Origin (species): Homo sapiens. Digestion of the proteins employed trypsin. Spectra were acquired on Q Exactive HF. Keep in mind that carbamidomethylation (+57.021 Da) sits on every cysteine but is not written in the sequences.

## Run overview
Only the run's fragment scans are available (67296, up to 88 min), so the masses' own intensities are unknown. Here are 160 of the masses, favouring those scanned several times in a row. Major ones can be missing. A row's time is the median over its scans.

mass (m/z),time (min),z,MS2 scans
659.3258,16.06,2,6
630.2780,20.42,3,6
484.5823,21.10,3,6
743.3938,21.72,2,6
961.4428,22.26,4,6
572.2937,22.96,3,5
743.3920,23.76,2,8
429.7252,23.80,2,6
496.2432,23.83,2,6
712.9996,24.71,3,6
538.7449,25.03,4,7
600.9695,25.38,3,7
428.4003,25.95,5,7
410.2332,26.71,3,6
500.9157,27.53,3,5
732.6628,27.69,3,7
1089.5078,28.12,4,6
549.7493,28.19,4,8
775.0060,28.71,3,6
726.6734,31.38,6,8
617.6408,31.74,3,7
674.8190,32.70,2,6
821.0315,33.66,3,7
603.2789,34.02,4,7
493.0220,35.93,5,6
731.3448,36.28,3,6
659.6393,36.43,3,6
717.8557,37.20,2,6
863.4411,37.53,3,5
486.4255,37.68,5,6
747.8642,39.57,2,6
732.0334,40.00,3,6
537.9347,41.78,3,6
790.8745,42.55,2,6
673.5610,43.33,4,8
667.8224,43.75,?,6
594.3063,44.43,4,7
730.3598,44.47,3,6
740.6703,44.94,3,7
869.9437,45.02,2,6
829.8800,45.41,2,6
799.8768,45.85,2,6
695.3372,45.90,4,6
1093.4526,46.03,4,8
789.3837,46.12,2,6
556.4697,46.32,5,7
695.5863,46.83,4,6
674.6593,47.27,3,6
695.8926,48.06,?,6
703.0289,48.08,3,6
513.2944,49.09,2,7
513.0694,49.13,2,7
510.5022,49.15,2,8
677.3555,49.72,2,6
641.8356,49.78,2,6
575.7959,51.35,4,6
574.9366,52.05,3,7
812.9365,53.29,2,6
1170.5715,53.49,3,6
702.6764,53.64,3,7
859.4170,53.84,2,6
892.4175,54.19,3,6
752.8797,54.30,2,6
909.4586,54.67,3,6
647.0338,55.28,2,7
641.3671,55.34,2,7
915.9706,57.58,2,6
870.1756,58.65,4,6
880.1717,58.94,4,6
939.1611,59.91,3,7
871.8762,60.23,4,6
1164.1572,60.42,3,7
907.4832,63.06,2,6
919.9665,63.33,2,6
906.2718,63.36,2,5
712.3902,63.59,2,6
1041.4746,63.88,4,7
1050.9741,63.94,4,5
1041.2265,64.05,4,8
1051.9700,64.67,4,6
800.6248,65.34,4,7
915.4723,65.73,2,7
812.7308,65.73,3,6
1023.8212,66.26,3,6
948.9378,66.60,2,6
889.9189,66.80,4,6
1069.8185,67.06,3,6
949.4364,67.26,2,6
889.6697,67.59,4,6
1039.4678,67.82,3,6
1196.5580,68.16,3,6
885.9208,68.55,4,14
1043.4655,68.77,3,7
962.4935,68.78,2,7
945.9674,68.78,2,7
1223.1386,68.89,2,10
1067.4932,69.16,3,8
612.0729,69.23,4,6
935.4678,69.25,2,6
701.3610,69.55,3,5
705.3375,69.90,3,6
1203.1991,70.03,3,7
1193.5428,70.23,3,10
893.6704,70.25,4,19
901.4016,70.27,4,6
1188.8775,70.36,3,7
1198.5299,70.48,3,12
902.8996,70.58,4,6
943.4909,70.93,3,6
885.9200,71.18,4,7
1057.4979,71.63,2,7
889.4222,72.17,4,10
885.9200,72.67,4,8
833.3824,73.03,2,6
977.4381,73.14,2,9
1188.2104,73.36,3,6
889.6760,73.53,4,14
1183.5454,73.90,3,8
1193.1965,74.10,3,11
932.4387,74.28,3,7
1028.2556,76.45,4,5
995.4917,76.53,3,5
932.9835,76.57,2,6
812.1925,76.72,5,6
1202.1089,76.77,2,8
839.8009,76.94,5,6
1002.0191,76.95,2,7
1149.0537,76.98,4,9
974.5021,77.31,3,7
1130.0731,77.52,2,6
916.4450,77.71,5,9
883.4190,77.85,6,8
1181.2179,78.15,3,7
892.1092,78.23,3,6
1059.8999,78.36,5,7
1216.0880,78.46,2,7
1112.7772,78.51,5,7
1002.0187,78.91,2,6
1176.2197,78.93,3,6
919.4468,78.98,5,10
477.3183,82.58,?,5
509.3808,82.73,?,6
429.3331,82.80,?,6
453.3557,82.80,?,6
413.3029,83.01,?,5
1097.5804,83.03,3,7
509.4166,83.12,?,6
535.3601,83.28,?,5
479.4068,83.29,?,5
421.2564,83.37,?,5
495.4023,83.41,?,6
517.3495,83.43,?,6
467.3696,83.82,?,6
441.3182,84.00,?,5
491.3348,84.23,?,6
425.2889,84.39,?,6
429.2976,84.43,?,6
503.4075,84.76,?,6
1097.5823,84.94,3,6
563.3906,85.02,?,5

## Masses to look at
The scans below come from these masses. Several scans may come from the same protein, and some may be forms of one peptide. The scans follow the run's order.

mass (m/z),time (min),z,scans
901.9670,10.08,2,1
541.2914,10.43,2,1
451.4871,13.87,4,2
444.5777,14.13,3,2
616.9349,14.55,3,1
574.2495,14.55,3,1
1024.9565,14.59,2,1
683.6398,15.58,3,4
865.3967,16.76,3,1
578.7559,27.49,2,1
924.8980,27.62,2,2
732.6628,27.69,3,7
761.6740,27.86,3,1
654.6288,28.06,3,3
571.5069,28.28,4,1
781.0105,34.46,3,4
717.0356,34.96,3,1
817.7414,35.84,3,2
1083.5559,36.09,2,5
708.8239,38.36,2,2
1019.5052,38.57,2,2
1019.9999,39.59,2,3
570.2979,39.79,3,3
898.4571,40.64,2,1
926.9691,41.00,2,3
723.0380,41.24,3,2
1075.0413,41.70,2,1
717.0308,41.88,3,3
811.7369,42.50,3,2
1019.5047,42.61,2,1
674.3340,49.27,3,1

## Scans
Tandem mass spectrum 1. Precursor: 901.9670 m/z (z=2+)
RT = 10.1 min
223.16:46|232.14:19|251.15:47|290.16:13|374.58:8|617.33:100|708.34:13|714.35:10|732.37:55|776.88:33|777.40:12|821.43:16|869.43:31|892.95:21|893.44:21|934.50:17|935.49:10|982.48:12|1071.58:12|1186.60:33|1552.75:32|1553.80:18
Identified fragments:
| m/z | ion |
|---|---|
| 232.14 | y2 +GR |
| 617.33 | y5 +KQE |
| 732.37 | y6 +N[Deamidated] |
| 869.43 | y7 +H |
| 776.88 | y14 2+ |
| 251.15 | b2 +HL |
| 708.34 | b7 |
| 821.43 | b8 +L |
| 934.50 | b9 +L |
| 1071.58 | b10 +H |
| 1186.60 | b11 +N[Deamidated] |
| 714.35 | y6-H2O |
| 290.16 | b3-H2O |
| 1553.80 | b14-H2O |
| 777.40 | b14-H2O 2+ |
| 223.16 | a2 |
| 892.95 | prec-H2O 2+ |
| 893.44 | prec-NH3 2+ |
Best match: HLGGSQQLLHN[Deamidated]KQEGR 80% or HLGGSQQLLHNKQ[Deamidated]EGR 5% or something unlisted 15%
Positional isomers that this scan does not fully resolve.

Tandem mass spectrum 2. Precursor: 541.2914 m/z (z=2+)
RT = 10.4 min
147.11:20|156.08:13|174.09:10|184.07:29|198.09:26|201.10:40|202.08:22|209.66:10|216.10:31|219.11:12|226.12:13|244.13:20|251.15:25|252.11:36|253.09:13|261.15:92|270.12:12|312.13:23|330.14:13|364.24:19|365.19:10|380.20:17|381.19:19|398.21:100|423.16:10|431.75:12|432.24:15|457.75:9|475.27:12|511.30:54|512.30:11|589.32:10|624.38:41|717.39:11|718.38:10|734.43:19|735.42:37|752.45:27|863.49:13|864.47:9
Identified fragments:
| m/z | ion |
|---|---|
| 147.11 | y1 +K |
| 261.15 | y2 +N |
| 398.21 | y3 +H |
| 511.30 | y4 +L |
| 624.38 | y5 +L |
| 752.45 | y6 +Q |
| 202.08 | b3 +GGS |
| 330.14 | b4 +Q |
| 244.13 | y2-NH3 |
| 380.20 | y3-H2O |
| 381.19 | y3-NH3 |
| 735.42 | y6-NH3 |
| 432.24 | y7-NH3 2+ |
| 475.27 | y8-H2O 2+ |
| 184.07 | b3-H2O |
| 312.13 | b4-H2O |
| 174.09 | a3 |
| 198.09 | int(SQ-H2O) |
| 216.10 | int(SQ) |
| 251.15 | int(LH) |
| 252.11 | int(HN) |
| 365.19 | int(LHN) |
Best match: GGSQQLLHNK 99%

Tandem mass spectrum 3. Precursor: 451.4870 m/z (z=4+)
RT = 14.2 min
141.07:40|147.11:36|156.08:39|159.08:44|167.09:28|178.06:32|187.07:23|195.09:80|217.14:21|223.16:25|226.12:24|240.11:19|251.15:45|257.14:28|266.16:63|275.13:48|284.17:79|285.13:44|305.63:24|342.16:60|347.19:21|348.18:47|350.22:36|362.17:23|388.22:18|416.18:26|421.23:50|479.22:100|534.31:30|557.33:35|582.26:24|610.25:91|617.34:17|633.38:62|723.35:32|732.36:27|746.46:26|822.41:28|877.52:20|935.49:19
Identified fragments: no assignments
Best match: none found

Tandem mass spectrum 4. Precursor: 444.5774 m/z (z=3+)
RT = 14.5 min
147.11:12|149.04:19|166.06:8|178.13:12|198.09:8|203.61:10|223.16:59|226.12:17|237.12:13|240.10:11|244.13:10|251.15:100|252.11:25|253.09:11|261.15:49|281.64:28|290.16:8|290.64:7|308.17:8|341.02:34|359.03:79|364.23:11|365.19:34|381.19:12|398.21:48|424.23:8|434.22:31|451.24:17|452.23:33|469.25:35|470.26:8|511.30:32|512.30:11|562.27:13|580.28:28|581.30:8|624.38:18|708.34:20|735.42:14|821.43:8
Relative to scan 2, this peptide measures about 250.14 Da heavier. Recurring here: scan 2's y1, y2, y3, y4 and y5. Moved by the same mass: scan 2's b3 to 452.23 (b5 here), b4 to 580.28 (b6 here).
Identified fragments:
| m/z | ion |
|---|---|
| 147.11 | y1 +K |
| 261.15 | y2 +N |
| 398.21 | y3 +H |
| 511.30 | y4 +L |
| 624.38 | y5 +L |
| 251.15 | b2 +HL |
| 308.17 | b3 +G |
| 365.19 | b4 +G |
| 452.23 | b5 +S |
| 580.28 | b6 +Q |
| 290.64 | b6 2+ |
| 708.34 | b7 +Q |
| 821.43 | b8 +L |
| 244.13 | y2-NH3 |
| 381.19 | y3-NH3 |
| 735.42 | y6-NH3 |
| 290.16 | b3-H2O |
| 434.22 | b5-H2O |
| 562.27 | b6-H2O |
| 281.64 | b6-H2O 2+ |
| 223.16 | a2 |
| 424.23 | a5 |
| 252.11 | int(HN) |
| 364.23 | int(LLH) |
Best match: HLGGSQQLLHNK 99%

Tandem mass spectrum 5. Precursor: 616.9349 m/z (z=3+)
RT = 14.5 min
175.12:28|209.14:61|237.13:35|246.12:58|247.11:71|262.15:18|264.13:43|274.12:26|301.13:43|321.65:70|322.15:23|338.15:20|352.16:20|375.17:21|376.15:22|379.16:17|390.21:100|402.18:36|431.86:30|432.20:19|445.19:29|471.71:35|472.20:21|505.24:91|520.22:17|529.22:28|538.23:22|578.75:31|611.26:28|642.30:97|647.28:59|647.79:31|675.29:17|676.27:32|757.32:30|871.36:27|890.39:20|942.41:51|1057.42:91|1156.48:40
Identified fragments:
| m/z | ion |
|---|---|
| 175.12 | y1 +R |
| 262.15 | y2 +S |
| 390.21 | y3 +Q |
| 505.24 | y4 +D |
| 642.30 | y5 +H |
| 321.65 | y5 2+ |
| 757.32 | y6 +D |
| 379.16 | y6 2+ |
| 871.36 | y7 +N |
| 942.41 | y8 +A |
| 471.71 | y8 2+ |
| 1057.42 | y9 +D |
| 529.22 | y9 2+ |
| 1156.48 | y10 +V |
| 578.75 | y10 2+ |
| 647.28 | y11 2+ +H |
| 520.22 | y9-H2O 2+ |
| 274.12 | b2-H2O |
| 375.17 | b3-H2O |
| 376.15 | b3-NH3 |
| 538.23 | b4-H2O |
| 675.29 | b5-H2O |
| 676.27 | b5-NH3 |
| 338.15 | b5-H2O 2+ |
| 445.19 | b7-H2O 2+ |
| 264.13 | a2 |
| 611.26 | prec-NH3 3+ |
| 209.14 | int(HV-CO) |
| 237.13 | int(HV) |
| 301.13 | int(YH) |
| 352.16 | int(HVD) |
| 402.18 | int(TYH) |
Best match: QYTYHVDANDHDQSR 99%

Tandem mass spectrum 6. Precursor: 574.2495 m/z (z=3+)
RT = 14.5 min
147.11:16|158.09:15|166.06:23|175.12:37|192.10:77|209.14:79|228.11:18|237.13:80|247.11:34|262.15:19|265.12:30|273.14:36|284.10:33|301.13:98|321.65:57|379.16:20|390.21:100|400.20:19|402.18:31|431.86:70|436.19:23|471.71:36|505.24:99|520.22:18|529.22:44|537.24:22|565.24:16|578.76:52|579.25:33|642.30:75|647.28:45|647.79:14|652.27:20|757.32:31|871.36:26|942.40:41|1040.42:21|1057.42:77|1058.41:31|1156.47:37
Compared with scan 5, this peptide measures about 128.06 Da lighter. Shared peaks include that scan's y6 2+, y7, y8, y8 2+, y9, y9 2+, y10 2+ and y11 2+.
Identified fragments:
| m/z | ion |
|---|---|
| 175.12 | y1 +R |
| 262.15 | y2 +S |
| 390.21 | y3 +Q |
| 505.24 | y4 +D |
| 642.30 | y5 +H |
| 321.65 | y5 2+ |
| 757.32 | y6 +D |
| 379.16 | y6 2+ |
| 871.36 | y7 +N |
| 436.19 | y7 2+ |
| 942.40 | y8 +A |
| 471.71 | y8 2+ |
| 1057.42 | y9 +D |
| 529.22 | y9 2+ |
| 578.76 | y10 2+ +V |
| 647.28 | y11 2+ +H |
| 431.86 | y11 3+ |
| 265.12 | b2 +YT |
| 565.24 | b4 +YH |
| 158.09 | y1-NH3 |
| 520.22 | y9-H2O 2+ |
| 247.11 | b2-H2O |
| 237.13 | a2 |
| 537.24 | a4 |
| 273.14 | int(YH-CO) |
| 301.13 | int(YH) |
| 400.20 | int(YHV) |
| 402.18 | int(TYH) |
Best match: YTYHVDANDHDQSR 99%

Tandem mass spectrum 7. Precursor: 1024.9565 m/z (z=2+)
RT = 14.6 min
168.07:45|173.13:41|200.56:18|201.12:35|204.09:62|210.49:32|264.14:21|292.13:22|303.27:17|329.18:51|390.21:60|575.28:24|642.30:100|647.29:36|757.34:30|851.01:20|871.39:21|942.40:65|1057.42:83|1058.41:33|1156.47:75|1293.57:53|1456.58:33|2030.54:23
Against scan 5, the neutral mass is about 200.12 Da heavier. Recurring here: that scan's y3, y5, y8, y9 and y11 2+.
Identified fragments:
| m/z | ion |
|---|---|
| 390.21 | y3 +QSR |
| 642.30 | y5 +HD |
| 942.40 | y8 +AND |
| 1057.42 | y9 +D |
| 1293.57 | y11 +HV |
| 647.29 | y11 2+ |
| 201.12 | b2 +SI |
| 329.18 | b3 +Q |
| 575.28 | b5-H2O |
| 173.13 | a2 |
Best match: SIQYTYHVDANDHDQSR 90%

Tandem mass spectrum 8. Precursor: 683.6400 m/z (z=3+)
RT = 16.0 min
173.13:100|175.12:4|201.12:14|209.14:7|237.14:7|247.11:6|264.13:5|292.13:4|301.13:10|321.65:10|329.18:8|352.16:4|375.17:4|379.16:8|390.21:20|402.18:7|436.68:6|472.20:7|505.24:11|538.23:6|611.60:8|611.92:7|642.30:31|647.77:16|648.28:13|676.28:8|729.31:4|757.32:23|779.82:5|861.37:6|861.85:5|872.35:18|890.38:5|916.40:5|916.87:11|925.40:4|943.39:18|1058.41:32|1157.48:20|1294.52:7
The same neutral mass as scan 7, in a different charge state. The peaks in common include that scan's b2, b3, y3 and y5.
Identified fragments:
| m/z | ion |
|---|---|
| 175.12 | y1 +R |
| 390.21 | y3 +QS |
| 505.24 | y4 +D |
| 642.30 | y5 +H |
| 321.65 | y5 2+ |
| 757.32 | y6 +D |
| 379.16 | y6 2+ |
| 201.12 | b2 +SI |
| 329.18 | b3 +Q |
| 916.40 | y15-NH3 2+ |
| 173.13 | a2 |
| 209.14 | int(HV-CO) |
| 237.14 | int(HV) |
| 264.13 | int(QY-CO) |
| 292.13 | int(QY) |
| 301.13 | int(YH) |
| 352.16 | int(HVD) |
| 402.18 | int(TYH) |
Best match: SIQYTYHVDANDHDQSR 90%

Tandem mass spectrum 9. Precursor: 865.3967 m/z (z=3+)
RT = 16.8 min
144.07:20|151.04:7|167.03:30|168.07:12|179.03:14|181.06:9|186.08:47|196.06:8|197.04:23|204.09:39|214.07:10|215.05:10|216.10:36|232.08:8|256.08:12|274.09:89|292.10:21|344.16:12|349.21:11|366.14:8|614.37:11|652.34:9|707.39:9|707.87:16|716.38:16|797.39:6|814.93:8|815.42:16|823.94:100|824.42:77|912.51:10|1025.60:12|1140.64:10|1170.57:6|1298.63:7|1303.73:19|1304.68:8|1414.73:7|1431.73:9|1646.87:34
Identified fragments:
| m/z | ion |
|---|---|
| 349.21 | y3 +TTK |
| 614.37 | y5 +HK |
| 912.51 | y8 +NAL |
| 1025.60 | y9 +L |
| 1140.64 | y10 +D |
| 652.34 | y11 2+ +Y |
| 716.38 | y12 2+ +Q |
| 216.10 | b2 +SQ |
| 344.16 | b3 +Q |
| 1170.57 | b10 |
| 1298.63 | b11 +K |
| 1414.73 | y12-NH3 |
| 707.39 | y12-H2O 2+ |
| 707.87 | y12-NH3 2+ |
| 144.07 | oxonium HexNAc fragment |
| 168.07 | oxonium HexNAc-2H2O |
| 186.08 | oxonium HexNAc-H2O |
| 204.09 | oxonium HexNAc |
| 274.09 | oxonium NeuAc-H2O |
| 292.10 | oxonium NeuAc |
| 366.14 | oxonium HexHexNAc |
| 823.94 | Y0 2+ |
| 1646.87 | Y0 |
Best match: SQQYDLNALHKTTK and O-linked sugar of composition HexNAc1Hex1NeuAc2 (+947.323 Da), position not fixed by the fragments 90%

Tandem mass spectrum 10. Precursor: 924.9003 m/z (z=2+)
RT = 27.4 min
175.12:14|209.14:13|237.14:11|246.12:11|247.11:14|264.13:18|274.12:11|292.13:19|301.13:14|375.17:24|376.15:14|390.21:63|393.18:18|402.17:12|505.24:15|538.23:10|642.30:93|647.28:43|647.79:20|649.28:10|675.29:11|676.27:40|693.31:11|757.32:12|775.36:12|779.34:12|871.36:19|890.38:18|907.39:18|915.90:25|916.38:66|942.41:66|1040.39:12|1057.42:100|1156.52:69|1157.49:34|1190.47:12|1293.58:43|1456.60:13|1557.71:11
Same neutral mass as scan 5, at another charge, but 13 min later. The peaks in common include that scan's y3, y4, y5, y6, y7, y8, y9 and y11 2+.
Identified fragments:
| m/z | ion |
|---|---|
| 175.12 | y1 +R |
| 390.21 | y3 +QS |
| 505.24 | y4 +D |
| 642.30 | y5 +H |
| 757.32 | y6 +D |
| 871.36 | y7 +N |
| 942.41 | y8 +A |
| 1057.42 | y9 +D |
| 1156.52 | y10 +V |
| 1293.58 | y11 +H |
| 647.28 | y11 2+ |
| 1456.60 | y12 +Y |
| 779.34 | y13 2+ +T |
| 292.13 | b2 +QY |
| 393.18 | b3 +T |
| 693.31 | b5 +YH |
| 907.39 | b7 +VD |
| 1040.39 | y9-NH3 |
| 274.12 | b2-H2O |
| 375.17 | b3-H2O |
| 376.15 | b3-NH3 |
| 538.23 | b4-H2O |
| 675.29 | b5-H2O |
| 676.27 | b5-NH3 |
| 890.38 | b7-NH3 |
| 1190.47 | b10-NH3 |
| 264.13 | a2 |
| 915.90 | prec-H2O 2+ |
| 916.38 | prec-NH3 2+ |
| 301.13 | int(YH) |
| 402.17 | int(TYH) |
Best match: QYTYHVDANDHDQSR 99%

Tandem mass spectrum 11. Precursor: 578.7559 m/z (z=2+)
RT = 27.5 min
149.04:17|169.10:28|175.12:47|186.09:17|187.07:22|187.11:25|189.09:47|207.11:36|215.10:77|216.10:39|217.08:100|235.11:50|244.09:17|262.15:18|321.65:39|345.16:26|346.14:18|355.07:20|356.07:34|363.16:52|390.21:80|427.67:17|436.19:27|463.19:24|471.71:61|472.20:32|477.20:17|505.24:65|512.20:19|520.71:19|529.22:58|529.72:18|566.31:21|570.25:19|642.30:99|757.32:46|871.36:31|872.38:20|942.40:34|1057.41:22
Relative to scan 6, this peptide measures about 564.23 Da lighter. The peaks in common include scan 6's y5 2+, y6, y7, y7 2+, y8, y8 2+, y9 and y9 2+.
Identified fragments:
| m/z | ion |
|---|---|
| 175.12 | y1 +R |
| 262.15 | y2 +S |
| 390.21 | y3 +Q |
| 505.24 | y4 +D |
| 642.30 | y5 +H |
| 321.65 | y5 2+ |
| 757.32 | y6 +D |
| 871.36 | y7 +N |
| 436.19 | y7 2+ |
| 942.40 | y8 +A |
| 471.71 | y8 2+ |
| 1057.41 | y9 +D |
| 529.22 | y9 2+ |
| 215.10 | b2 +VD |
| 427.67 | y7-NH3 2+ |
| 463.19 | y8-NH3 2+ |
| 520.71 | y9-NH3 2+ |
| 187.11 | a2 |
| 570.25 | prec-NH3 2+ |
| 187.07 | int(DA) |
| 216.10 | int(QS) |
| 244.09 | int(DQ) |
Best match: VDANDHDQSR 99%

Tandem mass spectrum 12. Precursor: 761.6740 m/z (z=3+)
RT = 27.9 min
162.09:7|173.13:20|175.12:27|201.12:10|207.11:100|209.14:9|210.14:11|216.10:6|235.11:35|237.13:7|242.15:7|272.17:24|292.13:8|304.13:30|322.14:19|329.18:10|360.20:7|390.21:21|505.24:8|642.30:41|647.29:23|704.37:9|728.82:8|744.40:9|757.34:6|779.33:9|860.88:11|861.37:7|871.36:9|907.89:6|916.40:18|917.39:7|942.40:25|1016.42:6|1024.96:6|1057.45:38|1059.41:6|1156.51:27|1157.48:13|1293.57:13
Against scan 7, this peptide measures about 234.10 Da heavier. The peaks in common include scan 7's y3, y5, y8, y9, y11 and y11 2+.
Identified fragments:
| m/z | ion |
|---|---|
| 175.12 | y1 +R |
| 390.21 | y3 +QS |
| 505.24 | y4 +D |
| 642.30 | y5 +H |
| 757.34 | y6 +D |
| 871.36 | y7 +N |
| 942.40 | y8 +A |
| 1057.45 | y9 +D |
| 1156.51 | y10 +V |
| 1293.57 | y11 +H |
| 647.29 | y11 2+ |
| 728.82 | y12 2+ +Y |
| 779.33 | y13 2+ +T |
| 860.88 | y14 2+ +Y |
| 1024.96 | y17 2+ +SIQ |
| 235.11 | b2 +SF |
| 322.14 | b3 +S |
| 916.40 | y15-NH3 2+ |
| 1016.42 | y17-NH3 2+ |
| 304.13 | b3-H2O |
| 207.11 | a2 |
| 216.10 | int(QS) |
| 242.15 | int(IQ) |
| 292.13 | int(QY) |
| 329.18 | int(SIQ) |
Best match: SFSIQYTYHVDANDHDQSR 99%

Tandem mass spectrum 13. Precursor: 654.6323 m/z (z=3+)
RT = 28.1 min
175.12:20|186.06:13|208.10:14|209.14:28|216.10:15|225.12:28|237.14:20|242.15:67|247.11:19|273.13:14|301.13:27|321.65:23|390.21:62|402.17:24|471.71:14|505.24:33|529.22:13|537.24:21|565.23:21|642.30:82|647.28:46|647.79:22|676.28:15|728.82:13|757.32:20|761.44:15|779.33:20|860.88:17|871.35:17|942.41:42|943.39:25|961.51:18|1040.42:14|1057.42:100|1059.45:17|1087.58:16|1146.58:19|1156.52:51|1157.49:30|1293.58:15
Compared with scan 8, this peptide measures about 87.02 Da lighter. The peaks in common include that scan's y1, y3, y4, y5, y5 2+ and y6.
Identified fragments:
| m/z | ion |
|---|---|
| 175.12 | y1 +R |
| 390.21 | y3 +QS |
| 505.24 | y4 +D |
| 642.30 | y5 +H |
| 321.65 | y5 2+ |
| 757.32 | y6 +D |
| 871.35 | y7 +N |
| 942.41 | y8 +A |
| 471.71 | y8 2+ |
| 1057.42 | y9 +D |
| 529.22 | y9 2+ |
| 1156.52 | y10 +V |
| 1293.58 | y11 +H |
| 647.28 | y11 2+ |
| 728.82 | y12 2+ +Y |
| 779.33 | y13 2+ +T |
| 860.88 | y14 2+ +Y |
| 242.15 | b2 +IQ |
| 1040.42 | y9-NH3 |
| 225.12 | b2-NH3 |
| 209.14 | int(HV-CO) |
| 216.10 | int(QS) |
| 237.14 | int(HV) |
| 273.13 | int(YH-CO) |
| 301.13 | int(YH) |
Best match: IQYTYHVDANDHDQSR 99%

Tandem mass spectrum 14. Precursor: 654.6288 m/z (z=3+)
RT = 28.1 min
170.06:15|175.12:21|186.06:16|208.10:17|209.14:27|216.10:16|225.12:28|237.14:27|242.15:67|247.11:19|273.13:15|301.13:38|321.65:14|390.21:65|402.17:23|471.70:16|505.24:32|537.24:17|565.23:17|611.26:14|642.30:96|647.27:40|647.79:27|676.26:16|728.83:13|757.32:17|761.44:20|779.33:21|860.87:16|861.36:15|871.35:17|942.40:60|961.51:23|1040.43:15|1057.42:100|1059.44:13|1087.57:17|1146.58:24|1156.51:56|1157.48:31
Same precursor as scan 13 and at about the same time. Shared peaks include that scan's y7, y8, y8 2+, y9, y10, y11 2+, y13 2+ and y14 2+.
Identified fragments:
| m/z | ion |
|---|---|
| 175.12 | y1 +R |
| 390.21 | y3 +QS |
| 505.24 | y4 +D |
| 642.30 | y5 +H |
| 321.65 | y5 2+ |
| 757.32 | y6 +D |
| 871.35 | y7 +N |
| 942.40 | y8 +A |
| 471.70 | y8 2+ |
| 1057.42 | y9 +D |
| 1156.51 | y10 +V |
| 647.27 | y11 2+ +H |
| 779.33 | y13 2+ +TY |
| 860.87 | y14 2+ +Y |
| 242.15 | b2 +IQ |
| 225.12 | b2-NH3 |
| 273.13 | int(YH-CO) |
| 301.13 | int(YH) |
Best match: IQYTYHVDANDHDQSR 99%

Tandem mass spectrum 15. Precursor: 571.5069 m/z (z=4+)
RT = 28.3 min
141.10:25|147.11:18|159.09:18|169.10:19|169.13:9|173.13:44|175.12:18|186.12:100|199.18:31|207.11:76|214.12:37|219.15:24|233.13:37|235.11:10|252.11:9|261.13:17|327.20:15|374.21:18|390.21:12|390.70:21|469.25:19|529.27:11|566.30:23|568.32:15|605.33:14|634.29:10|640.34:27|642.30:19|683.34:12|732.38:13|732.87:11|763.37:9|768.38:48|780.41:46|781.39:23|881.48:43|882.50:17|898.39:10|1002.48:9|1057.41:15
Same neutral mass as scan 12, at another charge and at about the same time. Shared peaks include that scan's b2, y1, y3 and y5.
Identified fragments:
| m/z | ion |
|---|---|
| 175.12 | y1 +R |
| 390.21 | y3 +QS |
| 642.30 | y5 +HD |
| 1057.41 | y9 |
| 235.11 | b2 +SF |
| 207.11 | a2 |
Best match: SFSIQYTYHVDANDHDQSR 70% or something unlisted 30%

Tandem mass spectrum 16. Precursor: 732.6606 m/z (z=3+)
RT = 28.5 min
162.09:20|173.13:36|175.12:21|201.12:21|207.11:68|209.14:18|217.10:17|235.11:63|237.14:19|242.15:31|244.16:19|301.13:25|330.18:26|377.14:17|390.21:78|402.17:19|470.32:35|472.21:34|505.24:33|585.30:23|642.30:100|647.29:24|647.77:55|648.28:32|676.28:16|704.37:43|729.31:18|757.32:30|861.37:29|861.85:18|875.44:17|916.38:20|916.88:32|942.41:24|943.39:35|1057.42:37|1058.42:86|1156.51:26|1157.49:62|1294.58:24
Relative to scan 12, this peptide measures about 87.04 Da lighter. Shared peaks include scan 12's y1, y3, y4, y5, y8, y10 and y11 2+. Shifted by that mass: scan 12's b3 to 235.11 (b2 here).
Identified fragments:
| m/z | ion |
|---|---|
| 175.12 | y1 +R |
| 390.21 | y3 +QS |
| 505.24 | y4 +D |
| 642.30 | y5 +H |
| 757.32 | y6 +D |
| 942.41 | y8 +AN |
| 1057.42 | y9 +D |
| 1156.51 | y10 +V |
| 647.29 | y11 2+ +H |
| 235.11 | b2 +FS |
| 916.38 | y15-NH3 2+ |
| 217.10 | b2-H2O |
| 330.18 | b3-H2O |
| 207.11 | a2 |
| 173.13 | int(SI-CO) |
| 201.12 | int(SI) |
| 209.14 | int(HV-CO) |
| 237.14 | int(HV) |
| 242.15 | int(IQ) |
| 301.13 | int(YH) |
| 916.88 | y15-NH3 2+ M+1 |
Best match: FSIQYTYHVDANDHDQSR 99%

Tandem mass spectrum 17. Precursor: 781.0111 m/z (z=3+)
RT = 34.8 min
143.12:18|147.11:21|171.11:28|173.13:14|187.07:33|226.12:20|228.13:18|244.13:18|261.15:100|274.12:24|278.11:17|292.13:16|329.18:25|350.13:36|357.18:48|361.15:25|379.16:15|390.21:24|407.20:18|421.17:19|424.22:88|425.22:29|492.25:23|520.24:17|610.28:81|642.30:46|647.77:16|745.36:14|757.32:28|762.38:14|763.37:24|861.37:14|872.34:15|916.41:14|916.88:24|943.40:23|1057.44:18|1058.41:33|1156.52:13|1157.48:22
Against scan 16, the neutral mass is about 145.05 Da heavier. Recurring here: that scan's y3, y5 and y6.
Identified fragments:
| m/z | ion |
|---|---|
| 390.21 | y3 +QSR |
| 642.30 | y5 +HD |
| 757.32 | y6 +D |
| 872.34 | y7 +N[Deamidated] |
| 943.40 | y8 +A |
| 1058.41 | y9 +D |
| 1157.48 | y10 +V |
| 647.77 | y11 2+ +H |
| 861.37 | y14 2+ +YTY |
| 292.13 | b3 +GSF |
| 379.16 | b4 +S |
| 492.25 | b5 +I |
| 916.88 | y15-NH3 2+ |
| 274.12 | b3-H2O |
| 361.15 | b4-H2O |
| 329.18 | int(SIQ) |
Best match: GSFSIQYTYHVDAN[Deamidated]DHDQSR 98%

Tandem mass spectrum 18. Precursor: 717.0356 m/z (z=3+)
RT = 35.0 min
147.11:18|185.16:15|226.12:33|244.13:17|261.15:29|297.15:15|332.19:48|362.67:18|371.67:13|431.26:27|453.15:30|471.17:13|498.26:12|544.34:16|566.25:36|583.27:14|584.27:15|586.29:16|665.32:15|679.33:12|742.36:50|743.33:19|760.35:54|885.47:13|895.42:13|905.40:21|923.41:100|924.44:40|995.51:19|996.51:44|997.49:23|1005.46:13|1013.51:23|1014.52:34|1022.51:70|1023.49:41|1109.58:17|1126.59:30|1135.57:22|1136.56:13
Identified fragments: no assignments
Best match: unknown

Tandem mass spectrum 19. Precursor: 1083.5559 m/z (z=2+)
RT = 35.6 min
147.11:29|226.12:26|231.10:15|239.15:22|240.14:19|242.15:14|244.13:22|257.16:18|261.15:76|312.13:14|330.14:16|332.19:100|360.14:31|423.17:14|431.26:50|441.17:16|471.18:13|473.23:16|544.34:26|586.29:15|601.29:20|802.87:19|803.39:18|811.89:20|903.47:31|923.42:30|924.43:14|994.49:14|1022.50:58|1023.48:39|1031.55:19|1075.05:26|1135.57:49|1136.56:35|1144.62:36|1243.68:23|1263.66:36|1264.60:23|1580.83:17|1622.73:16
Identified fragments:
| m/z | ion |
|---|---|
| 147.11 | y1 +K |
| 261.15 | y2 +N |
| 332.19 | y3 +A |
| 431.26 | y4 +V |
| 544.34 | y5 +L |
| 903.47 | y8 +TEE |
| 1031.55 | y9 +Q |
| 1144.62 | y10 +L |
| 1243.68 | y11 +V |
| 1580.83 | y14 +SSY |
| 257.16 | b2 +KQ |
| 586.29 | b6 |
| 923.42 | b9 +SSY |
| 1022.50 | b10 +V |
| 1135.57 | b11 +L |
| 1622.73 | b15 |
| 811.89 | b15 2+ |
| 244.13 | y2-NH3 |
| 239.15 | b2-H2O |
| 240.14 | b2-NH3 |
| 802.87 | b15-H2O 2+ |
| 803.39 | b15-NH3 2+ |
| 994.49 | a10 |
| 1075.05 | prec-NH3 2+ |
| 231.10 | int(TE) |
| 242.15 | int(LQ) |
| 330.14 | int(QGGS) |
| 360.14 | int(TEE) |
Best match: KQGGSQSSYVLQTEELVANK 99%

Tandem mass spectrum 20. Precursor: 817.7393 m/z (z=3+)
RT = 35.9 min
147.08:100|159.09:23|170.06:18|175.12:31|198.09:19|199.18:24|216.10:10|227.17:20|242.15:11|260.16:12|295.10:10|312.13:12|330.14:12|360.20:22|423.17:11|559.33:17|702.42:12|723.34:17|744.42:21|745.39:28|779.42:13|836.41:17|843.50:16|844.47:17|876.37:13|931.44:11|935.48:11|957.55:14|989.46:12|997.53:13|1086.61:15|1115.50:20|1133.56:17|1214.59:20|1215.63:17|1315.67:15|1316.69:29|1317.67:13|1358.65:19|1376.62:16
Identified fragments:
| m/z | ion |
|---|---|
| 175.12 | y1 +R |
| 559.33 | y4 +KQQ |
| 745.39 | y6 +AN[Deamidated] |
| 844.47 | y7 +V |
| 957.55 | y8 +L |
| 1086.61 | y9 +E |
| 1215.63 | y10 +E |
| 1316.69 | y11 +T |
| 779.42 | y13 2+ +LQ |
| 997.53 | y17 2+ |
| 1133.56 | y20 2+ +GSQ |
| 330.14 | b4 |
| 312.13 | b4-H2O |
| 876.37 | b9-H2O |
| 989.46 | b10-H2O |
Best match: QGGSQSSYVLQTEELVAN[Deamidated]KQQR 85% or QGGSQSSYVLQTEELVANKQQ[Deamidated]R 5% or QGGSQSSYVLQTEELVANKQ[Deamidated]QR 5%
Positional isomers that this scan does not fully resolve.

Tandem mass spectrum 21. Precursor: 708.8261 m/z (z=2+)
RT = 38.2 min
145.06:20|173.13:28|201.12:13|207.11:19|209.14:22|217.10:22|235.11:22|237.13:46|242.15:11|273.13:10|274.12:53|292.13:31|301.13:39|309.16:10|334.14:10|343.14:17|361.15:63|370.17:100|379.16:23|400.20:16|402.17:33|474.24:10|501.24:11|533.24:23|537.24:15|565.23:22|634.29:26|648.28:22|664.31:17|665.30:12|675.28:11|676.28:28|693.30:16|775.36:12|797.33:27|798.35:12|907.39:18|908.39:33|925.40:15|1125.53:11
Identified fragments:
| m/z | ion |
|---|---|
| 370.17 | y3 +HVD |
| 533.24 | y4 +Y |
| 634.29 | y5 +T |
| 797.33 | y6 +Y |
| 925.40 | y7 +Q |
| 1125.53 | y9 +SI |
| 145.06 | b2 +GS |
| 292.13 | b3 +F |
| 379.16 | b4 +S |
| 907.39 | y7-H2O |
| 908.39 | y7-NH3 |
| 274.12 | b3-H2O |
| 361.15 | b4-H2O |
| 474.24 | b5-H2O |
| 173.13 | int(SI-CO) |
| 201.12 | int(SI) |
| 207.11 | int(SF-CO) |
| 209.14 | int(HV-CO) |
| 217.10 | int(SF-H2O) |
| 235.11 | int(SF) |
| 237.13 | int(HV) |
| 242.15 | int(IQ) |
| 273.13 | int(YH-CO) |
| 301.13 | int(YH) |
| 400.20 | int(YHV) |
| 402.17 | int(TYH) |
Best match: GSFSIQYTYHVD 99%

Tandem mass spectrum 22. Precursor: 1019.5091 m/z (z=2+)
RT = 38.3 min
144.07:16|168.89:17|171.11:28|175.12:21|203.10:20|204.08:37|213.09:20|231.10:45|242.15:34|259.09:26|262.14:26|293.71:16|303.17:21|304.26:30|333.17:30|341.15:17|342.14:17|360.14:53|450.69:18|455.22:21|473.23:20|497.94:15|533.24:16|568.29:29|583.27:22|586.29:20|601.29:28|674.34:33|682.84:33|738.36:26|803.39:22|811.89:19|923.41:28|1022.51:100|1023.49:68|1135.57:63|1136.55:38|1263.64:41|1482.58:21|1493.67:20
Relative to scan 19, the neutral mass is about 128.09 Da lighter. The peaks in common include scan 19's b6, b9, b10, b11 and b15 2+. Moved by the same mass: scan 19's y4 to 303.17 (y3 here).
Identified fragments:
| m/z | ion |
|---|---|
| 303.17 | y3 +VAN |
| 674.34 | y6 +EEL |
| 586.29 | b6 |
| 923.41 | b9 +SSY |
| 1022.51 | b10 +V |
| 1135.57 | b11 +L |
| 568.29 | b11 2+ |
| 1263.64 | b12 +Q |
| 682.84 | b13 2+ +T |
| 811.89 | b15 2+ +EE |
| 738.36 | b14-H2O 2+ |
| 803.39 | b15-NH3 2+ |
| 473.23 | int(TEEL) |
Best match: KQGGSQSSYVLQTEELVAN 85% or something unlisted 15%

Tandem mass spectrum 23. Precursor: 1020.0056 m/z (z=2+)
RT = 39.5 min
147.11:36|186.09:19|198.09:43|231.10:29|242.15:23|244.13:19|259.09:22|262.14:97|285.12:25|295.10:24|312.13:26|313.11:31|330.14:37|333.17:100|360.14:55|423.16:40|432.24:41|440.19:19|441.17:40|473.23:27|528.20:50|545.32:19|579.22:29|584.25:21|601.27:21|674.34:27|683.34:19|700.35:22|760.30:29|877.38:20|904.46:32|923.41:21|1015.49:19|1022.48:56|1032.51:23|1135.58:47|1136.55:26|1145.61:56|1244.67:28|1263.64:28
Identified fragments:
| m/z | ion |
|---|---|
| 147.11 | y1 +K |
| 262.14 | y2 +N[Deamidated] |
| 333.17 | y3 +A |
| 432.24 | y4 +V |
| 545.32 | y5 +L |
| 904.46 | y8 +TEE |
| 1032.51 | y9 +Q |
| 1145.61 | y10 +L |
| 1244.67 | y11 +V |
| 186.09 | b2 +QG |
| 330.14 | b4 +GS |
| 1015.49 | y9-NH3 |
| 312.13 | b4-H2O |
| 313.11 | b4-NH3 |
| 440.19 | b5-H2O |
| 441.17 | b5-NH3 |
| 528.20 | b6-NH3 |
| 877.38 | b9-NH3 |
| 231.10 | int(TE) |
| 242.15 | int(LQ) |
| 259.09 | int(EE) |
| 360.14 | int(TEE) |
Best match: QGGSQSSYVLQTEELVAN[Deamidated]K 99%

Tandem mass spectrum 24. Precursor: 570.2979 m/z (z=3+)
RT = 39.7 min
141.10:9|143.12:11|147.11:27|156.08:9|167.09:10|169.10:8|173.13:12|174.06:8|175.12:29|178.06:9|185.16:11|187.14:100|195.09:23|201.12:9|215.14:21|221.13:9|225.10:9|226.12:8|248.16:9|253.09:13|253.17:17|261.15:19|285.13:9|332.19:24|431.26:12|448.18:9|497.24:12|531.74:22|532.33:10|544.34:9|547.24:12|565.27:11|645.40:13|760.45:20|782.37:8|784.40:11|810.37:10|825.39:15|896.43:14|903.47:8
Against scan 19, the neutral mass is about 457.23 Da lighter. The peaks in common include scan 19's y1, y2, y3, y4, y5 and y8. Moved by the same mass: that scan's b10 to 565.27 (b5 here).
Identified fragments:
| m/z | ion |
|---|---|
| 147.11 | y1 +K |
| 261.15 | y2 +N |
| 332.19 | y3 +A |
| 431.26 | y4 +V |
| 544.34 | y5 +L |
| 903.47 | y8 +TEE |
| 565.27 | b5 |
| 448.18 | b4-H2O |
| 547.24 | b5-H2O |
Best match: QSSYVLQTEELVANK 99%

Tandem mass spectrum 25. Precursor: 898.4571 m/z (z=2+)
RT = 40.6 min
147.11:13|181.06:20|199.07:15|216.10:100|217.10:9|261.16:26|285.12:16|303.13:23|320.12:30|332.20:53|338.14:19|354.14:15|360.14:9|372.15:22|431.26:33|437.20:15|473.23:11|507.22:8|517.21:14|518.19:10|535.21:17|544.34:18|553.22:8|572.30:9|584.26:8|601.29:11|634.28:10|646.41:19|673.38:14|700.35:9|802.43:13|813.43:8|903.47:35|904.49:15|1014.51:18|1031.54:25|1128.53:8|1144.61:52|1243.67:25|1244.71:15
Compared with scan 24, this peptide measures about 87.03 Da heavier. Shared peaks include scan 24's y1, y2, y3, y4, y5 and y8.
Identified fragments:
| m/z | ion |
|---|---|
| 147.11 | y1 +K |
| 261.16 | y2 +N |
| 332.20 | y3 +A |
| 431.26 | y4 +V |
| 544.34 | y5 +L |
| 673.38 | y6 +E |
| 802.43 | y7 +E |
| 903.47 | y8 +T |
| 1031.54 | y9 +Q |
| 1144.61 | y10 +L |
| 1243.67 | y11 +V |
| 216.10 | b2 +SQ |
| 303.13 | b3 +S |
| 553.22 | b5 +SY |
| 1014.51 | y9-NH3 |
| 199.07 | b2-NH3 |
| 285.12 | b3-H2O |
| 372.15 | b4-H2O |
| 535.21 | b5-H2O |
| 634.28 | b6-H2O |
| 320.12 | int(SSY-H2O) |
| 338.14 | int(SSY) |
| 437.20 | int(SSYV) |
Best match: SQSSYVLQTEELVANK 99%

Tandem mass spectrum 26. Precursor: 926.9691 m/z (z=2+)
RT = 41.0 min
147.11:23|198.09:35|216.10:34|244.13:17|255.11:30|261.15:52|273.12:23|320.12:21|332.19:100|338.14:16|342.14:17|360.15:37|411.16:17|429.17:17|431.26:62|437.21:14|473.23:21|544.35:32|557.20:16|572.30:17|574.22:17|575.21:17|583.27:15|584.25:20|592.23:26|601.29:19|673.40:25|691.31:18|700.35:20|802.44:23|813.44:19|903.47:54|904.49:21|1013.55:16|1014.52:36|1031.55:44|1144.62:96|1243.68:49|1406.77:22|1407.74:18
Relative to scan 25, the neutral mass is about 57.02 Da heavier. The peaks in common include scan 25's y4, y5, y6, y7, y8, y9, y10 and y11. Shifted by that mass: scan 25's b2 to 273.12 (b3 here), b3 to 360.15 (b4 here).
Identified fragments:
| m/z | ion |
|---|---|
| 147.11 | y1 +K |
| 261.15 | y2 +N |
| 332.19 | y3 +A |
| 431.26 | y4 +V |
| 544.35 | y5 +L |
| 673.40 | y6 +E |
| 802.44 | y7 +E |
| 903.47 | y8 +T |
| 1031.55 | y9 +Q |
| 1144.62 | y10 +L |
| 1243.68 | y11 +V |
| 1406.77 | y12 +Y |
| 273.12 | b3 +GSQ |
| 360.15 | b4 +S |
| 244.13 | y2-NH3 |
| 1014.52 | y9-NH3 |
| 255.11 | b3-H2O |
| 342.14 | b4-H2O |
| 429.17 | b5-H2O |
| 592.23 | b6-H2O |
| 691.31 | b7-H2O |
| 198.09 | int(SQ-H2O) |
| 216.10 | int(SQ) |
| 320.12 | int(SSY-H2O) |
| 338.14 | int(SSY) |
| 437.21 | int(SSYV) |
Best match: GSQSSYVLQTEELVANK 99%

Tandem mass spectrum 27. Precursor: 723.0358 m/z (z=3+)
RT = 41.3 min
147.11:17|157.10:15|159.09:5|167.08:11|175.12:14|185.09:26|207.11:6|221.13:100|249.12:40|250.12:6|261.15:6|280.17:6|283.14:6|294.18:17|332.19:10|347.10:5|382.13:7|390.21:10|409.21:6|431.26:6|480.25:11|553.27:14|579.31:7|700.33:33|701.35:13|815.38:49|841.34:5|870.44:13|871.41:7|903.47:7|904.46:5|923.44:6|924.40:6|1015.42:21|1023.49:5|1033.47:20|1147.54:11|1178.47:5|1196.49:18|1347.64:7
Identified fragments:
| m/z | ion |
|---|---|
| 147.11 | y1 +K |
| 261.15 | y2 +N |
| 332.19 | y3 +A |
| 431.26 | y4 +V |
| 903.47 | y8 |
| 924.40 | b9 |
| 1023.49 | b10 +V |
| 1347.64 | b13-H2O |
Best match: KQ[Deamidated]GGSQSSYVLQTEELVANK 45% or KQGGSQ[Deamidated]SSYVLQTEELVANK 35% or something unlisted 20%
Positional isomers that this scan does not fully resolve.

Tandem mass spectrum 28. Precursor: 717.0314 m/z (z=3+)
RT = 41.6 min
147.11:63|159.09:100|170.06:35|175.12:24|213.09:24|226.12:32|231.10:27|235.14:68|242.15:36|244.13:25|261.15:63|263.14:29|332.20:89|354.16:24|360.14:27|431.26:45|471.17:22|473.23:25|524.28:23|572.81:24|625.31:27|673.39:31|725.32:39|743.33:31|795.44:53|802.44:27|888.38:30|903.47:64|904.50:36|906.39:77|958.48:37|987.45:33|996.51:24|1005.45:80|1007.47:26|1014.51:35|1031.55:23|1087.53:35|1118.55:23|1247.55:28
Identified fragments:
| m/z | ion |
|---|---|
| 147.11 | y1 +K |
| 261.15 | y2 +N |
| 332.20 | y3 +A |
| 431.26 | y4 +V |
| 673.39 | y6 +EL |
| 802.44 | y7 +E |
| 903.47 | y8 +T |
| 1031.55 | y9 +Q |
| 572.81 | y10 2+ +L |
| 743.33 | b8 |
| 906.39 | b9 +Y |
| 1005.45 | b10 +V |
| 1118.55 | b11 +L |
| 244.13 | y2-NH3 |
| 1014.51 | y9-NH3 |
| 725.32 | b8-H2O |
| 888.38 | b9-H2O |
| 987.45 | b10-H2O |
| 213.09 | int(TE-H2O) |
| 231.10 | int(TE) |
| 235.14 | int(YV-CO) |
| 242.15 | int(LQ) |
| 263.14 | int(YV) |
Best match: KQ[Ammonia-loss]GGSQSSYVLQTEELVANK 35% or KQGGSQ[Ammonia-loss]SSYVLQTEELVANK 35% or something unlisted 30%
Positional isomers that this scan does not fully resolve.

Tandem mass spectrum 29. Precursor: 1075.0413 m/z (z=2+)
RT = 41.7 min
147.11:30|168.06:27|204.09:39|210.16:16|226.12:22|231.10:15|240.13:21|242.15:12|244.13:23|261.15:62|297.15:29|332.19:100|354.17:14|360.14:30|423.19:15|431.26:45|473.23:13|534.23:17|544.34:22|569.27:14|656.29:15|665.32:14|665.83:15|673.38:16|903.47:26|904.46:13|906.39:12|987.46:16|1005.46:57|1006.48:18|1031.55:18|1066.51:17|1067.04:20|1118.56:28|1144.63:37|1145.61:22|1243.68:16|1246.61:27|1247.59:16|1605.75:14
Relative to scan 19, this peptide measures about 17.03 Da lighter. Recurring here: that scan's y2, y3, y4, y5, y8, y9, y10 and y11. Shifted by that mass: that scan's b2 to 240.13, b6 to 569.27, b9 to 906.39, b10 to 1005.46, b11 to 1118.56.
Identified fragments:
| m/z | ion |
|---|---|
| 147.11 | y1 +K |
| 261.15 | y2 +N |
| 332.19 | y3 +A |
| 431.26 | y4 +V |
| 544.34 | y5 +L |
| 673.38 | y6 +E |
| 903.47 | y8 +TE |
| 1031.55 | y9 +Q |
| 1144.63 | y10 +L |
| 1243.68 | y11 +V |
| 240.13 | b2 +KQ[Ammonia-loss] |
| 297.15 | b3 +G |
| 354.17 | b4 +G |
| 569.27 | b6 +SQ |
| 656.29 | b7 +S |
| 906.39 | b9 +SY |
| 1005.46 | b10 +V |
| 1118.56 | b11 +L |
| 1246.61 | b12 +Q |
| 1605.75 | b15 +TEE |
| 244.13 | y2-NH3 |
| 423.19 | b5-H2O |
| 987.46 | b10-H2O |
| 665.32 | b13-H2O 2+ |
| 1066.51 | prec-NH3 2+ |
| 231.10 | int(TE) |
| 242.15 | int(LQ) |
| 360.14 | int(TEE) |
Best match: KQ[Ammonia-loss]GGSQSSYVLQTEELVANK 60% or KQGGSQ[Ammonia-loss]SSYVLQTEELVANK 10% or something unlisted 30%
Positional isomers that this scan does not fully resolve.

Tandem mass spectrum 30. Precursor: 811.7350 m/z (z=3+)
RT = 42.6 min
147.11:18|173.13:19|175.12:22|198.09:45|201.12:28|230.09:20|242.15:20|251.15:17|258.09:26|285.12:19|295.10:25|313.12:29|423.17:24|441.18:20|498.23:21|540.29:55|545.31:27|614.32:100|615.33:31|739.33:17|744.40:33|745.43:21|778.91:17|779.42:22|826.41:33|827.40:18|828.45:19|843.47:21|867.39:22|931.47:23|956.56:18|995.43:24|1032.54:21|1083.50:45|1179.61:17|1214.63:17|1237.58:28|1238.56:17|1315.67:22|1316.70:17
Identified fragments:
| m/z | ion |
|---|---|
| 175.12 | y1 +R |
| 744.40 | y6 |
| 843.47 | y7 +V |
| 956.56 | y8 +L |
| 1214.63 | y10 +EE |
| 1315.67 | y11 +T |
| 778.91 | y13 2+ +LQ |
| 828.45 | y14 2+ +V |
| 313.12 | b4 |
| 441.18 | b5 +Q |
| 295.10 | b4-H2O |
| 423.17 | b5-H2O |
| 198.09 | a3 |
| 285.12 | a4 |
Best match: [Gln->pyro-Glu]-QGGSQSSYVLQTEELVANKQQR 90%

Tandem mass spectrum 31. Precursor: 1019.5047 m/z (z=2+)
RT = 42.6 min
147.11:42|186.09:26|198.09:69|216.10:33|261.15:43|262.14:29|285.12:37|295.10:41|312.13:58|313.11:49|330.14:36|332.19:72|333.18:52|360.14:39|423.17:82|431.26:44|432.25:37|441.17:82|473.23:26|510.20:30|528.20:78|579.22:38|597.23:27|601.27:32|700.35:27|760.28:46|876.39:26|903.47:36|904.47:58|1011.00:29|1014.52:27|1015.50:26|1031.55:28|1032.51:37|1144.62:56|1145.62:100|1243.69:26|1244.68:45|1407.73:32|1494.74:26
Against scan 23, this peptide measures about 1.00 Da lighter. The peaks in common include that scan's b2, b4 and y1. Moved by the same mass: that scan's y8 to 903.47, y10 to 1144.62, y11 to 1243.69.
Identified fragments:
| m/z | ion |
|---|---|
| 147.11 | y1 +K |
| 261.15 | y2 +N |
| 332.19 | y3 +A |
| 431.26 | y4 +V |
| 903.47 | y8 |
| 1031.55 | y9 +Q |
| 1144.62 | y10 +L |
| 1243.69 | y11 +V |
| 186.09 | b2 +QG |
| 330.14 | b4 +GS |
| 1014.52 | y9-NH3 |
| 312.13 | b4-H2O |
| 313.11 | b4-NH3 |
| 441.17 | b5-NH3 |
| 528.20 | b6-NH3 |
| 876.39 | b9-H2O |
| 1011.00 | prec-NH3 2+ |
| 198.09 | int(SQ-H2O) |
| 216.10 | int(SQ) |
| 360.14 | int(TEE) |
Best match: QGGSQSSYVLQTEELVANK 99%

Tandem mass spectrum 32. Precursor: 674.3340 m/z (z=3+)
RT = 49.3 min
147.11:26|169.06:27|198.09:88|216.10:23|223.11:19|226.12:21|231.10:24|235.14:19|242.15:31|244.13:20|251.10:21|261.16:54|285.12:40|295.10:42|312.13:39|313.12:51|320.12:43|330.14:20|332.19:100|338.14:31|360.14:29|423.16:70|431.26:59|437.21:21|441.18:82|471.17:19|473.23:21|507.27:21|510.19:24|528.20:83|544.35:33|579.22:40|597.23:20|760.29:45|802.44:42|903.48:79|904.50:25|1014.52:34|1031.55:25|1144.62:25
Relative to scan 31, this peptide measures about 17.01 Da lighter. Shared peaks include scan 31's y1, y2, y3, y4, y8, y9 and y10.
Identified fragments:
| m/z | ion |
|---|---|
| 147.11 | y1 +K |
| 261.16 | y2 +N |
| 332.19 | y3 +A |
| 431.26 | y4 +V |
| 544.35 | y5 +L |
| 802.44 | y7 +EE |
| 903.48 | y8 +T |
| 1031.55 | y9 +Q |
| 1144.62 | y10 +L |
| 169.06 | b2 +[Gln->pyro-Glu]-QG |
| 313.12 | b4 +GS |
| 441.18 | b5 +Q |
| 528.20 | b6 +S |
| 244.13 | y2-NH3 |
| 1014.52 | y9-NH3 |
| 507.27 | y9-H2O 2+ |
| 295.10 | b4-H2O |
| 423.16 | b5-H2O |
| 510.19 | b6-H2O |
| 597.23 | b7-H2O |
| 760.29 | b8-H2O |
| 198.09 | a3 |
| 285.12 | a4 |
| 216.10 | int(SQ) |
| 223.11 | int(SY-CO) |
| 231.10 | int(TE) |
| 242.15 | int(LQ) |
| 251.10 | int(SY) |
| 320.12 | int(SSY-H2O) |
| 330.14 | int(GGSQ) |
| 338.14 | int(SSY) |
| 360.14 | int(TEE) |
| 437.21 | int(SSYV) |
| 473.23 | int(TEEL) |
Best match: [Gln->pyro-Glu]-QGGSQSSYVLQTEELVANK 99%

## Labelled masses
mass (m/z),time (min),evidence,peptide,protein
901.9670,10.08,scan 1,HLGGSQQLLHN[Deamidated]KQEGR (site uncertain),SEMG1
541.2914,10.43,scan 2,GGSQQLLHNK,SEMG1
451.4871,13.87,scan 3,unknown,-
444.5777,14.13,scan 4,HLGGSQQLLHNK,SEMG1
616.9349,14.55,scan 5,QYTYHVDANDHDQSR,SEMG1
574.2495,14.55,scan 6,YTYHVDANDHDQSR,SEMG1
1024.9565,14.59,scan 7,SIQYTYHVDANDHDQSR,SEMG1
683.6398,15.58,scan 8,SIQYTYHVDANDHDQSR,SEMG1
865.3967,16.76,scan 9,SQQYDLNALHKTTK + O-linked sugar of composition HexNAc1Hex1NeuAc2 (+947.323 Da) (site open),SEMG1
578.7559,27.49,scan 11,VDANDHDQSR,SEMG1
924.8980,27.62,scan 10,QYTYHVDANDHDQSR,SEMG1
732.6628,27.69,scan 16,FSIQYTYHVDANDHDQSR,SEMG1
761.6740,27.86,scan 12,SFSIQYTYHVDANDHDQSR,SEMG1
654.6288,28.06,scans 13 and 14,IQYTYHVDANDHDQSR,SEMG1
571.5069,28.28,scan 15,SFSIQYTYHVDANDHDQSR (uncertain),"SEMG1, if the peptide is right"
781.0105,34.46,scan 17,GSFSIQYTYHVDAN[Deamidated]DHDQSR,SEMG1
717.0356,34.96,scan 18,unknown,-
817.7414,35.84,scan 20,QGGSQSSYVLQTEELVAN[Deamidated]KQQR (site uncertain),SEMG1
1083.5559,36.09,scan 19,KQGGSQSSYVLQTEELVANK,SEMG1
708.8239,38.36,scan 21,GSFSIQYTYHVD,SEMG1
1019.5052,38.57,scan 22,KQGGSQSSYVLQTEELVAN,SEMG1
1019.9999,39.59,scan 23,QGGSQSSYVLQTEELVAN[Deamidated]K,SEMG1
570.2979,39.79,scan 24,QSSYVLQTEELVANK,SEMG1
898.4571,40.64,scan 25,SQSSYVLQTEELVANK,SEMG1
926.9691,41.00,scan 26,GSQSSYVLQTEELVANK,SEMG1
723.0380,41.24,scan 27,KQ[Deamidated]GGSQSSYVLQTEELVANK (only a guess),"SEMG1, if the peptide is right"
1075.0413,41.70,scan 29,KQ[Ammonia-loss]GGSQSSYVLQTEELVANK (uncertain),"SEMG1, if the peptide is right"
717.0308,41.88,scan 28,KQ[Ammonia-loss]GGSQSSYVLQTEELVANK (only a guess),"SEMG1, if the peptide is right"
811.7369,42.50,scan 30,[Gln->pyro-Glu]-QGGSQSSYVLQTEELVANKQQR,SEMG1
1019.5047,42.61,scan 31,QGGSQSSYVLQTEELVANK,SEMG1
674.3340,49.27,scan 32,[Gln->pyro-Glu]-QGGSQSSYVLQTEELVANK,SEMG1

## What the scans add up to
- Scans 1, 2, 4, 5, 6, 7, 8, 9, 10, 11, 12, 13, 14, 16, 17, 19, 20, 21, 22, 23, 24, 25, 26, 30, 31 and 32: 20 peptides of Semenogelin-1 (SEMG1, P04279). These scans cover residues 61-80, 82-95, 99-114 and 186-208 of its 462 residues. Scans 15, 27, 28 and 29 may belong here too.